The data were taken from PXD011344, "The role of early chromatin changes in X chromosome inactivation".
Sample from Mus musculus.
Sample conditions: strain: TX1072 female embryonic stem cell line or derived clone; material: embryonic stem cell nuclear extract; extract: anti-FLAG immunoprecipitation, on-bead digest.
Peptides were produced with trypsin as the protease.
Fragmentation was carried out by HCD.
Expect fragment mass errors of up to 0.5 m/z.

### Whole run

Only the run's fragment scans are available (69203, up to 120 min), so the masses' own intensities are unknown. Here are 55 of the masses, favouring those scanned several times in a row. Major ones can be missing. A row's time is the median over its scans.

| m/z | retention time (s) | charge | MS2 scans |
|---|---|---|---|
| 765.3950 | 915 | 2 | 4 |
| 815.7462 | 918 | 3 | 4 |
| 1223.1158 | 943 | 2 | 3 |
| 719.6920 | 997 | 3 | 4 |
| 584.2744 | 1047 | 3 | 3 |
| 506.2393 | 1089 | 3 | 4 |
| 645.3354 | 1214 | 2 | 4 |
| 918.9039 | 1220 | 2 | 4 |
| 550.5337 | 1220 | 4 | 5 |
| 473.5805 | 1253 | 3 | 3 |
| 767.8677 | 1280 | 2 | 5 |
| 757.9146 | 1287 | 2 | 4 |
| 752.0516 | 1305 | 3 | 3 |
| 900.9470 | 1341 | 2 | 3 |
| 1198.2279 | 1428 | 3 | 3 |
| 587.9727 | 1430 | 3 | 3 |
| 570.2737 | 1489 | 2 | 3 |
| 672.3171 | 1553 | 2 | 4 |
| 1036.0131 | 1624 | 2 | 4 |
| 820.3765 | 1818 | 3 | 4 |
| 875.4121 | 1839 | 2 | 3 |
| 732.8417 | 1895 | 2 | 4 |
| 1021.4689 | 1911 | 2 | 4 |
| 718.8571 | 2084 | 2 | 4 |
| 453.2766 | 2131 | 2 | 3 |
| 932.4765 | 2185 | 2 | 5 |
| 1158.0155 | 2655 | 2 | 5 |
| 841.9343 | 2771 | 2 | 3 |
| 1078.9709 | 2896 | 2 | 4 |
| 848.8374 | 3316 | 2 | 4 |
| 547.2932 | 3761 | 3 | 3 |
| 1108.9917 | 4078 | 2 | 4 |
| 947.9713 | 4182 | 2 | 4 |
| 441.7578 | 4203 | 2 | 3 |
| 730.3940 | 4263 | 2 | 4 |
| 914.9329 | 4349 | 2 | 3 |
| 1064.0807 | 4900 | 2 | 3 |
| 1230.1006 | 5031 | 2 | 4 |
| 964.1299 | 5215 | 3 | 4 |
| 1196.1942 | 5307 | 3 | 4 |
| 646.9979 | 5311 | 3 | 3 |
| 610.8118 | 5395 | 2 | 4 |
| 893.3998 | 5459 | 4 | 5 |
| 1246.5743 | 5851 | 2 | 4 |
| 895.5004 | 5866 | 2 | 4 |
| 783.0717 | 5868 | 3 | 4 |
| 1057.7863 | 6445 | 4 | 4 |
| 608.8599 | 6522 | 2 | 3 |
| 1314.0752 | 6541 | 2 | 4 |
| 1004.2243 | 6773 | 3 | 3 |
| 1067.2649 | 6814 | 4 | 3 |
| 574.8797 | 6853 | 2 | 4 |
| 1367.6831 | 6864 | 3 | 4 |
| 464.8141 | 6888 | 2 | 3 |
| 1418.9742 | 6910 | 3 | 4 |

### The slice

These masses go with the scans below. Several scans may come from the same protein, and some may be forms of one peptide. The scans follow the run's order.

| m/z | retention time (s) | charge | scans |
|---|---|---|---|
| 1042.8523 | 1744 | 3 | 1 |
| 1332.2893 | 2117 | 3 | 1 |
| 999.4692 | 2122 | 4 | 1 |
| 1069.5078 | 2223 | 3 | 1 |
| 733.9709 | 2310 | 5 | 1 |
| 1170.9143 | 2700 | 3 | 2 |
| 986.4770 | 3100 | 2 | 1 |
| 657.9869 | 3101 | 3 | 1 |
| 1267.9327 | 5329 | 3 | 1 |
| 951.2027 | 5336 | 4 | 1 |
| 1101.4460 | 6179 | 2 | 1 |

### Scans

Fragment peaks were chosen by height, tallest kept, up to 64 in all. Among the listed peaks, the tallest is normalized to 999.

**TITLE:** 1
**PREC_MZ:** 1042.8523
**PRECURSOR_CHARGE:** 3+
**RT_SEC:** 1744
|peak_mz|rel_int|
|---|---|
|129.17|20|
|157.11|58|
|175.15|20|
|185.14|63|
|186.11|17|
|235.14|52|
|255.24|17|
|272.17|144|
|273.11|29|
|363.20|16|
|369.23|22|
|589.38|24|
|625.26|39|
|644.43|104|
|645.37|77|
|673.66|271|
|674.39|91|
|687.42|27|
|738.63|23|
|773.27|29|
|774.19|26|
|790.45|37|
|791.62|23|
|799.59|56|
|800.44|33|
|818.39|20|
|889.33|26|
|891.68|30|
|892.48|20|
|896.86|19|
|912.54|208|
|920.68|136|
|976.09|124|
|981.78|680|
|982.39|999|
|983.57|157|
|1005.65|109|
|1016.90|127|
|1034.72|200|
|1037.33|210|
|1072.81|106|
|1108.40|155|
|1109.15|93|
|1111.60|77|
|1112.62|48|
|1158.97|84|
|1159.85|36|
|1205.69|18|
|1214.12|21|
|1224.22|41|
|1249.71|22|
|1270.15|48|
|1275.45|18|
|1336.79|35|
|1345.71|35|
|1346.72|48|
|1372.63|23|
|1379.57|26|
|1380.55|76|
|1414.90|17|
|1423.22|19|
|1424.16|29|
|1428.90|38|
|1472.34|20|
Best hit: LAPSPSEEPRQASGSSAEPHQAPLLSTEPR
Estimated confidence: fairly confident
Peak assignments:
| m/z | ion |
|---|---|
| 175.15 | y1 |
| 272.17 | y2 |
| 589.38 | y5 |
| 912.54 | y8 |
| 983.57 | y9 |
| 1111.60 | y10 |
| 1345.71 | y12 |
| 673.66 | y12^2 |
| 1158.97 | y22^2 |
| 981.78 | y28^3 |
| 185.14 | b2 |
| 369.23 | b4 |
| 891.68 | b18^2 |
| 1072.81 | b21^2 |
| 1108.40 | b22^2 |
| 1214.12 | y23-H2O^2 |
| 1112.62 | y10 iso1 |

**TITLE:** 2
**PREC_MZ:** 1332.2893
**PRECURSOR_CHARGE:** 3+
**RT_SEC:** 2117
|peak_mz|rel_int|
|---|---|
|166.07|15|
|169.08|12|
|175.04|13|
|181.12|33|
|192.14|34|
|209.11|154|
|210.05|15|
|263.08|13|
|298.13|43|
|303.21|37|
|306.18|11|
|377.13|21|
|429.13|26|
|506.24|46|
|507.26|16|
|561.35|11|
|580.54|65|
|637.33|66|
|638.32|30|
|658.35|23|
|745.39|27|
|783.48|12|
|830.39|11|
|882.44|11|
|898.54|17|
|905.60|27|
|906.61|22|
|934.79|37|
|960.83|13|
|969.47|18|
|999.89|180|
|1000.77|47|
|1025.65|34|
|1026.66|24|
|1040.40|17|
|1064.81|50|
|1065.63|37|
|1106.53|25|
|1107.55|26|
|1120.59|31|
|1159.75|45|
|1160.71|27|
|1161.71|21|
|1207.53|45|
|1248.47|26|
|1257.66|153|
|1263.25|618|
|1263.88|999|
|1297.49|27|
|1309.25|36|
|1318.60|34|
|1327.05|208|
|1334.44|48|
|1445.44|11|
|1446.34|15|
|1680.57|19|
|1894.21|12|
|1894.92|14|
Best hit: AHPAEMPKEDSTTFANREDSVVAETQLASHSPEEQR
Estimated confidence: fairly confident
Peak assignments:
| m/z | ion |
|---|---|
| 303.21 | y2 |
| 658.35 | y5 |
| 745.39 | y6 |
| 882.44 | y7 |
| 969.47 | y8 |
| 1263.25 | y34^3 |
| 209.11 | b2 |
| 306.18 | b3 |
| 377.13 | b4 |
| 506.24 | b5 |
| 637.33 | b6 |
| 1106.53 | b10 |
| 1064.81 | b19^2 |
| 905.60 | b25^3 |
| 181.12 | a2 |
| 507.26 | b5 iso1 |
| 638.32 | b6 iso1 |

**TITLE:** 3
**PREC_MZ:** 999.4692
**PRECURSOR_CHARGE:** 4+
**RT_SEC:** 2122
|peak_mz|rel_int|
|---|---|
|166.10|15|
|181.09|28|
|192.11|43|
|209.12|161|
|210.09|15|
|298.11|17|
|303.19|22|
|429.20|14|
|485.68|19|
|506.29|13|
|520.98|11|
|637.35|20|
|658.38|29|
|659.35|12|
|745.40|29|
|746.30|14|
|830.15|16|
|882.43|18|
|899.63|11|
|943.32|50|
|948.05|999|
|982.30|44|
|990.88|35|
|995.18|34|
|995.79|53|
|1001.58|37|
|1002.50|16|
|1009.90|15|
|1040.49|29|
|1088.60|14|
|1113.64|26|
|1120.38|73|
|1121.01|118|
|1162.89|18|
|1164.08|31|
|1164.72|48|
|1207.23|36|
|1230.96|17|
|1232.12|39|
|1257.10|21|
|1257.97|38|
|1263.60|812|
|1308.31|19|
Same neutral mass as scan 2, in a different charge state and at about the same time. Recurring here: that scan's b2, b5, b6, y2, y5, y6 and y7.
Best hit: AHPAEMPKEDSTTFANREDSVVAETQLASHSPEEQR
Estimated confidence: fairly confident
Peak assignments:
| m/z | ion |
|---|---|
| 303.19 | y2 |
| 658.38 | y5 |
| 745.40 | y6 |
| 882.43 | y7 |
| 1040.49 | y9 |
| 1120.38 | y30^3 |
| 1164.08 | y31^3 |
| 209.12 | b2 |
| 506.29 | b5 |
| 637.35 | b6 |
| 948.05 | b26^3 |
| 192.11 | b2-NH3 |
| 181.09 | a2 |
| 995.18 | precursor-H2O^4 |
| 659.35 | y5 iso1 |
| 746.30 | y6 iso1 |

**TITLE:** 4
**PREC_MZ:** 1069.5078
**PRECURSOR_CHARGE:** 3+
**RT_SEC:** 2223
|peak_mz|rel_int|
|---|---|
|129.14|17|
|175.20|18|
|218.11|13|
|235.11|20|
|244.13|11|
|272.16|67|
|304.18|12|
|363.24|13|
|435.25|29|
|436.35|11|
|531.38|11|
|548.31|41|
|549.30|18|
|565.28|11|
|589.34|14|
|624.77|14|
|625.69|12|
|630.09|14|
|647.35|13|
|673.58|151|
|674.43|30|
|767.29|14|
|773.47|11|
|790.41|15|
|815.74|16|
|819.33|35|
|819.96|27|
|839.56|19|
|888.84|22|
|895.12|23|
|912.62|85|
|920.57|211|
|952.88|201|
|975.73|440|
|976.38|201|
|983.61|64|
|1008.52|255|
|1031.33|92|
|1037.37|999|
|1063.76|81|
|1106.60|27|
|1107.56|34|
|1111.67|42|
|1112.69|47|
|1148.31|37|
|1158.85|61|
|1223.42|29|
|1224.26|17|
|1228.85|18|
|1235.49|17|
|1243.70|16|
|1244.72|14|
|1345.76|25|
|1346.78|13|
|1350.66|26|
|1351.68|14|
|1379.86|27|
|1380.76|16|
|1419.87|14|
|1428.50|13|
Compared with scan 1, the neutral mass is about 79.97 Da heavier. Recurring here: scan 1's y2, y8, y9, y10, y12, y12^2 and y22^2. Moved by the same mass, divided by the ion's charge: that scan's b21^2 to 1112.69, y28^3 to 1008.52.
Best hit: LAPS(ph)PSEEPRQASGSSAEPHQAPLLSTEPR
Estimated confidence: tentative
Also possible: LAPSPS(ph)EEPRQASGSSAEPHQAPLLSTEPR, doubtful
Peak assignments, taking the likeliest candidate:
| m/z | ion |
|---|---|
| 272.16 | y2 |
| 912.62 | y8 |
| 983.61 | y9 |
| 1111.67 | y10 |
| 1345.76 | y12 |
| 673.58 | y12^2 |
| 888.84 | y17^2 |
| 1158.85 | y22^2 |
| 1223.42 | y23^2 |
| 1379.86 | y26^2 |
| 920.57 | y26^3 |
| 1008.52 | y28^3 |
| 1112.69 | b21^2 |
| 975.73 | y28-H3PO4^3 or y27^3 |
| 1346.78 | y12 iso1 |

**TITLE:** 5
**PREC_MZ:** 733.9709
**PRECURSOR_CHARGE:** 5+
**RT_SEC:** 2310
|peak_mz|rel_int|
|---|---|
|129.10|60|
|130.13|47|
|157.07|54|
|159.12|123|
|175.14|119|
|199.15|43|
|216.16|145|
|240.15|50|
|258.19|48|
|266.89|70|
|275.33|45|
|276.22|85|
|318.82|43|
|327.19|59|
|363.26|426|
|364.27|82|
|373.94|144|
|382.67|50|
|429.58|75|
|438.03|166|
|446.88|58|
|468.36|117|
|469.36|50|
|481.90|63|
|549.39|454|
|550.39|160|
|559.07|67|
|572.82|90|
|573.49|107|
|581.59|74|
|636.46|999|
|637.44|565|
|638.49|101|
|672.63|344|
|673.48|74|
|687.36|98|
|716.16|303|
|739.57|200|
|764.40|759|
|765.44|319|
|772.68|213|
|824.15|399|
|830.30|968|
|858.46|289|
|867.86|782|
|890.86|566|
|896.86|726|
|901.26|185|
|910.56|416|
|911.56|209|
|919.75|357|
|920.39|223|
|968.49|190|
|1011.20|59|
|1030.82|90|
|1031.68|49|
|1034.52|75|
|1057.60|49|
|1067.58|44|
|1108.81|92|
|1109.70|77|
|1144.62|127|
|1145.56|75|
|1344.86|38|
Best hit: RTPLPSEEPHQASLSSTLQRPSSLSSQQSWSTR
Estimated confidence: confident
Peak assignments:
| m/z | ion |
|---|---|
| 175.14 | y1 |
| 276.22 | y2 |
| 363.26 | y3 |
| 549.39 | y4 |
| 275.33 | y4^2 |
| 636.46 | y5 |
| 318.82 | y5^2 |
| 764.40 | y6 |
| 919.75 | y25^3 |
| 468.36 | b4 |
| 910.56 | b8 |
| 1144.62 | b10 |
| 572.82 | b10^2 |
| 672.63 | b12^2 |
| 716.16 | b13^2 |
| 772.68 | b14^2 |
| 1030.82 | b19^2 |
| 1108.81 | b20^2 |
| 739.57 | b20^3 |
| 896.86 | b25^3 |
| 968.49 | b27^3 |
| 240.15 | b2-H2O |
| 901.26 | b17-H2O^2 |
| 129.10 | a1 |
| 867.86 | b24^3 or y15^2 |
| 159.12 | imm W |
| 364.27 | y3 iso1 |
| 469.36 | b4 iso1 |
| 550.39 | y4 iso1 |
| 765.44 | y6 iso1 |
| 911.56 | b8 iso1 |
| 1145.56 | b10 iso1 |

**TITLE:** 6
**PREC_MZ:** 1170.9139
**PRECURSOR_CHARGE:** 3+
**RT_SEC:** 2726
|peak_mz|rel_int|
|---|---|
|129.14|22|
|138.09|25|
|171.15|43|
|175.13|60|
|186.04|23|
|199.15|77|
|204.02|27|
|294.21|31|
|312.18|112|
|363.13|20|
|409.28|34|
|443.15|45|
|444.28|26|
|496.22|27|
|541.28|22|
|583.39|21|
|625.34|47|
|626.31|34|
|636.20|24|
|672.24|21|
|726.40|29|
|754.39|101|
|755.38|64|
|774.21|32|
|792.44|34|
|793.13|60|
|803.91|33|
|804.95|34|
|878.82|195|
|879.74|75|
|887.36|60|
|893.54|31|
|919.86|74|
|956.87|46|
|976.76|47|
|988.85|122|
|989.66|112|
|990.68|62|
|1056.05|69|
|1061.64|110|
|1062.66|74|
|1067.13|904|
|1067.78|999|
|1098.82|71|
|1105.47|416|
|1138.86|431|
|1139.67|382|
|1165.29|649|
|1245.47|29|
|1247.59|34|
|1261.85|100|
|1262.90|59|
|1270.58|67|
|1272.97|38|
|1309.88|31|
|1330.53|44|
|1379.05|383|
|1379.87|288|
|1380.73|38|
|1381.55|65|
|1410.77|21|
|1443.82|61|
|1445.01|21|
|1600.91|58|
Best hit: TPLPSEEPHQASLSSTLQRPSSLSSQQ(deam)SWSTR
Estimated confidence: tentative
Also possible: TPLPSEEPHQASLSSTLQRPSSLSSQ(deam)QSWSTR, tentative; TPLPSEEPHQASLSSTLQRPSSLSSQQSWSTR as its M+1 isotope, doubtful
Peak assignments, taking the likeliest candidate:
| m/z | ion |
|---|---|
| 175.13 | y1 |
| 363.13 | y3 |
| 636.20 | y5 |
| 893.54 | y7 |
| 1261.85 | y23^2 |
| 1379.05 | y25^2 |
| 1443.82 | y26^2 |
| 199.15 | b2 |
| 312.18 | b3 |
| 409.28 | b4 |
| 496.22 | b5 |
| 625.34 | b6 |
| 754.39 | b7 |
| 1309.88 | b25^2 |
| 294.21 | b3-H2O |
| 171.15 | a2 |
| 1061.64 | y29-H2O^3 or y29-NH3^3 |
| 1067.13 | y29^3 or y9 |
| 1165.29 | precursor-H2O^3 |
| 755.38 | b7 iso1 |

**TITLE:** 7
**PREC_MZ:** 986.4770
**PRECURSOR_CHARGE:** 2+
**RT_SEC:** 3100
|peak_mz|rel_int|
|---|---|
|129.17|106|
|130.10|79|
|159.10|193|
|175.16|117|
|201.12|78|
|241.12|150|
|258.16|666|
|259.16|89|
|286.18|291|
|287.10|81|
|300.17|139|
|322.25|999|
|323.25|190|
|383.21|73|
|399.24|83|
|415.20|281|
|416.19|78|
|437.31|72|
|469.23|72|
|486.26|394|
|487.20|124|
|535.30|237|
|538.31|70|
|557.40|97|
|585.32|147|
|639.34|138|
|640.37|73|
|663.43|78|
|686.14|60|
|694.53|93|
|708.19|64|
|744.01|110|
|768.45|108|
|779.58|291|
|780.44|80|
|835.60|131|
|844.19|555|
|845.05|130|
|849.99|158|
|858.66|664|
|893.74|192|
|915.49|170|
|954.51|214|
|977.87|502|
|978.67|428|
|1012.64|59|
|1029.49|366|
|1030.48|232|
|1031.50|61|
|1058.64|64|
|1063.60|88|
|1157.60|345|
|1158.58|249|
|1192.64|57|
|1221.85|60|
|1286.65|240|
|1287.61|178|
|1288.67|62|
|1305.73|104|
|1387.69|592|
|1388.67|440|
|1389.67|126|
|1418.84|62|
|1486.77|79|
Best hit: WVEAVTEKNFETTDFR
Estimated confidence: confident
Peak assignments:
| m/z | ion |
|---|---|
| 175.16 | y1 |
| 322.25 | y2 |
| 437.31 | y3 |
| 538.31 | y4 |
| 639.34 | y5 |
| 768.45 | y6 |
| 915.49 | y7 |
| 1029.49 | y8 |
| 1157.60 | y9 |
| 1286.65 | y10 |
| 1387.69 | y11 |
| 694.53 | y11^2 |
| 1486.77 | y12 |
| 744.01 | y12^2 |
| 779.58 | y13^2 |
| 844.19 | y14^2 |
| 893.74 | y15^2 |
| 286.18 | b2 |
| 415.20 | b3 |
| 486.26 | b4 |
| 585.32 | b5 |
| 469.23 | b4-NH3 |
| 258.16 | a2 |
| 557.40 | a5 |
| 1305.73 | a11 |
| 977.87 | precursor-H2O^2 |
| 416.19 | b3 iso1 |
| 487.20 | b4 iso1 |
| 640.37 | y5 iso1 |
| 1030.48 | y8 iso1 |
| 1158.58 | y9 iso1 |
| 1287.61 | y10 iso1 |
| 1388.67 | y11 iso1 |

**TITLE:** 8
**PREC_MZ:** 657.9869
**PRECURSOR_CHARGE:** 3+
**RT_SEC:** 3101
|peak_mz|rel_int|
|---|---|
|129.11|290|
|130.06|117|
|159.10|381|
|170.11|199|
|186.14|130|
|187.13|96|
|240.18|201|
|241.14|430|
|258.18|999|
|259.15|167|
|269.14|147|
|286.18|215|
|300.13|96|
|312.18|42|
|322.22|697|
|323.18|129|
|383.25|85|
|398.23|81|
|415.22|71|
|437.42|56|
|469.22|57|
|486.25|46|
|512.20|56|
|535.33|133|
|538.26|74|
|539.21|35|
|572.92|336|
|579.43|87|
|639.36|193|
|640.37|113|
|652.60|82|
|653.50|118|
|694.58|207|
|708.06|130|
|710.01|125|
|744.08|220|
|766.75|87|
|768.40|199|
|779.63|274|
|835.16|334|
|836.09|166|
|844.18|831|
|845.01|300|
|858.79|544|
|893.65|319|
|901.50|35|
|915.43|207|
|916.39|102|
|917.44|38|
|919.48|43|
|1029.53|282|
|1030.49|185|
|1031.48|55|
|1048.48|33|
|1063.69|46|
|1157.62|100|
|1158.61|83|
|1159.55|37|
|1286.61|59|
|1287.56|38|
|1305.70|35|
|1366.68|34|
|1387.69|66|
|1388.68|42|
Same neutral mass as scan 7, in a different charge state and at about the same time. The peaks in common include that scan's y9, y10, y11, y11^2, y12^2, y13^2, y14^2 and y15^2.
Best hit: WVEAVTEKNFETTDFR
Estimated confidence: confident
Peak assignments:
| m/z | ion |
|---|---|
| 322.22 | y2 |
| 437.42 | y3 |
| 538.26 | y4 |
| 639.36 | y5 |
| 768.40 | y6 |
| 915.43 | y7 |
| 1029.53 | y8 |
| 1157.62 | y9 |
| 579.43 | y9^2 |
| 1286.61 | y10 |
| 1387.69 | y11 |
| 694.58 | y11^2 |
| 744.08 | y12^2 |
| 779.63 | y13^2 |
| 844.18 | y14^2 |
| 893.65 | y15^2 |
| 286.18 | b2 |
| 415.22 | b3 |
| 486.25 | b4 |
| 835.16 | y14-H2O^2 |
| 398.23 | b3-NH3 |
| 469.22 | b4-NH3 |
| 258.18 | a2 |
| 1305.70 | a11 |
| 159.10 | imm W |
| 539.21 | y4 iso1 |
| 916.39 | y7 iso1 |
| 1030.49 | y8 iso1 |
| 1158.61 | y9 iso1 |
| 1287.56 | y10 iso1 |
| 1388.68 | y11 iso1 |

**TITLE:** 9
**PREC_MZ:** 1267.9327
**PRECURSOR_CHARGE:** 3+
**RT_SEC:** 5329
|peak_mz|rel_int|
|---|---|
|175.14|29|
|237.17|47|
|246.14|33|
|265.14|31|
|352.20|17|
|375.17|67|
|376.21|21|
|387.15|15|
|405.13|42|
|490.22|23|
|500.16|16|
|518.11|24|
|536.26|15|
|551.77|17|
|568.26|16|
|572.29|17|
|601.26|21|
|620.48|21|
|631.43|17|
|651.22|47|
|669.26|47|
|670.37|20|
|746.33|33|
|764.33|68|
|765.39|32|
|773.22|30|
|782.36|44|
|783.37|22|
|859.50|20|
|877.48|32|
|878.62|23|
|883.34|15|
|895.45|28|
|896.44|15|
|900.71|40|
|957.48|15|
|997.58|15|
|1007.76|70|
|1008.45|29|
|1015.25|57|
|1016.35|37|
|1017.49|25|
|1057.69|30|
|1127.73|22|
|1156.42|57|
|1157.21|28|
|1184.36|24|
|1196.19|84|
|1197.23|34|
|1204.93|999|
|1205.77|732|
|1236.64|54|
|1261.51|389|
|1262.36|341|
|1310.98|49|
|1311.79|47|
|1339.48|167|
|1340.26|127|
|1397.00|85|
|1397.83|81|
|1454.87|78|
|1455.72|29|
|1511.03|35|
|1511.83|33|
Best hit: TYSSDDILDDGVLPPTVTLSETSYQSERLEDEAR
Estimated confidence: confident
Peak assignments:
| m/z | ion |
|---|---|
| 175.14 | y1 |
| 246.14 | y2 |
| 375.17 | y3 |
| 490.22 | y4 |
| 1204.93 | y21^2 |
| 1261.51 | y22^2 |
| 1310.98 | y23^2 |
| 1339.48 | y24^2 |
| 1397.00 | y25^2 |
| 1511.03 | y27^2 |
| 265.14 | b2 |
| 352.20 | b3 |
| 669.26 | b6 |
| 782.36 | b7 |
| 895.45 | b8 |
| 601.26 | y5-H2O |
| 651.22 | b6-H2O |
| 764.33 | b7-H2O |
| 877.48 | b8-H2O |
| 237.17 | a2 |
| 376.21 | y3 iso1 |
| 670.37 | b6 iso1 |
| 765.39 | b7-H2O iso1 |
| 783.37 | b7 iso1 |
| 878.62 | b8-H2O iso1 |
| 896.44 | b8 iso1 |

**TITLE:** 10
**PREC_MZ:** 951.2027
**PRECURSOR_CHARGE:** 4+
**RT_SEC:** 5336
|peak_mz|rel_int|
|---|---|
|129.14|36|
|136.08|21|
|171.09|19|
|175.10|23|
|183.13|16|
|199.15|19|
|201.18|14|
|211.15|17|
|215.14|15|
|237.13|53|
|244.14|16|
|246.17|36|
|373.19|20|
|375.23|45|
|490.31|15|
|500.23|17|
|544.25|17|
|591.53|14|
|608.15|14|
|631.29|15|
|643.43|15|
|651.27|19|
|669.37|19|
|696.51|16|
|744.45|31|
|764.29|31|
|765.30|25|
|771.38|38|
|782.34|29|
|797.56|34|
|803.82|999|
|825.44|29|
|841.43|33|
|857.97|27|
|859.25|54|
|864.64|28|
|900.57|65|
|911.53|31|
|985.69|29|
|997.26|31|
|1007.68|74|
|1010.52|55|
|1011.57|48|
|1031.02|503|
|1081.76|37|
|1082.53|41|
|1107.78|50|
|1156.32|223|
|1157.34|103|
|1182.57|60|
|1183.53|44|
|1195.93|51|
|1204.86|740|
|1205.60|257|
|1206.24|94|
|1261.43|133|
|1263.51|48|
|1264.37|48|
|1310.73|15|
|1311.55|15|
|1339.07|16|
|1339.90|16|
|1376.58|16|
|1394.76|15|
The same neutral mass as scan 9, in a different charge state and at about the same time. Shared peaks include scan 9's b7, y1, y2, y3, y21^2 and y22^2.
Best hit: TYSSDDILDDGVLPPTVTLSETSYQSERLEDEAR
Estimated confidence: fairly confident
Peak assignments:
| m/z | ion |
|---|---|
| 175.10 | y1 |
| 246.17 | y2 |
| 375.23 | y3 |
| 900.57 | y15^2 |
| 1107.78 | y19^2 |
| 1156.32 | y20^2 |
| 771.38 | y20^3 |
| 1204.86 | y21^2 |
| 803.82 | y21^3 |
| 1261.43 | y22^2 |
| 841.43 | y22^3 |
| 782.34 | b7 |
| 1010.52 | b9 |
| 1182.57 | b11 |
| 764.29 | b7-H2O |
| 1263.51 | b12-H2O |
| 237.13 | a2 |
| 136.08 | imm Y |
| 1183.53 | b11 iso1 |

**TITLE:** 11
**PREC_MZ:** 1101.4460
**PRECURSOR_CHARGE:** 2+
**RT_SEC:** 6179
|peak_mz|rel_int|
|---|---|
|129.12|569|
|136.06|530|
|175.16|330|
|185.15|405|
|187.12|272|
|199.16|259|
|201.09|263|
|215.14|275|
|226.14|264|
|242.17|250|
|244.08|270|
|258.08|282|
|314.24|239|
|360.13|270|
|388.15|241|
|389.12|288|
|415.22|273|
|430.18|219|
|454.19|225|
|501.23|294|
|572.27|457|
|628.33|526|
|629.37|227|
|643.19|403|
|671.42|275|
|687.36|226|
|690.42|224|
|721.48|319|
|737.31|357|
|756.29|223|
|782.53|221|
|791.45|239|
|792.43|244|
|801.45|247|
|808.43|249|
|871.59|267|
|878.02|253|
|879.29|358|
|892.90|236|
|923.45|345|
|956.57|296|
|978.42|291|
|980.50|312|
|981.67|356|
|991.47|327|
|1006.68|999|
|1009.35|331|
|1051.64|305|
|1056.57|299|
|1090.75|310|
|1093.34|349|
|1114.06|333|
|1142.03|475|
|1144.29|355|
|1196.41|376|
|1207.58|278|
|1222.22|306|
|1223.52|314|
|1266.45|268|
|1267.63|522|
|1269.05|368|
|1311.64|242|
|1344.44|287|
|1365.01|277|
Best hit: (ac)-MEGMEDAEADCSVAFAEAQR
Estimated confidence: fairly confident
Peak assignments:
| m/z | ion |
|---|---|
| 175.16 | y1 |
| 721.48 | y6 |
| 792.43 | y7 |
| 1196.41 | y11 |
| 1267.63 | y12 |
| 360.13 | b3 |
| 1311.64 | b12 |
| 978.42 | y9 or a9 |

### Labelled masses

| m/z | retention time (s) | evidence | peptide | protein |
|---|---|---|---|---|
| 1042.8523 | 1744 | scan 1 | LAPSPSEEPRQASGSSAEPHQAPLLSTEPR | Lmo7 |
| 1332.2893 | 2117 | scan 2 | AHPAEMPKEDSTTFANREDSVVAETQLASHSPEEQR | Lmo7 |
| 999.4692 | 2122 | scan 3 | AHPAEMPKEDSTTFANREDSVVAETQLASHSPEEQR | Lmo7 |
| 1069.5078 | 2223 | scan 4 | LAPS(ph)PSEEPRQASGSSAEPHQAPLLSTEPR (uncertain) | Lmo7, if the peptide is right |
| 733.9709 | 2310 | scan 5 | RTPLPSEEPHQASLSSTLQRPSSLSSQQSWSTR | Lmo7 |
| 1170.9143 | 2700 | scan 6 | TPLPSEEPHQASLSSTLQRPSSLSSQQ(deam)SWSTR (modification uncertain) | Lmo7 |
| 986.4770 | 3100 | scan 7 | WVEAVTEKNFETTDFR | Lmo7 |
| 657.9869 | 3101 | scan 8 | WVEAVTEKNFETTDFR | Lmo7 |
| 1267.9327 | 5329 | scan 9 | TYSSDDILDDGVLPPTVTLSETSYQSERLEDEAR | Lmo7 |
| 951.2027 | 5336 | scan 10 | TYSSDDILDDGVLPPTVTLSETSYQSERLEDEAR | Lmo7 |
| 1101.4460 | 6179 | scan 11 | (ac)-MEGMEDAEADCSVAFAEAQR | Lmo7 |

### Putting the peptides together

- Scans 1, 2, 3, 5, 6, 7, 8, 9, 10 and 11: 7 peptides of LIM domain only 7 (Lmo7, E9PYF4). These scans cover residues 1-36 and 749-881 of its 1699 residues. Scan 4 may belong here too.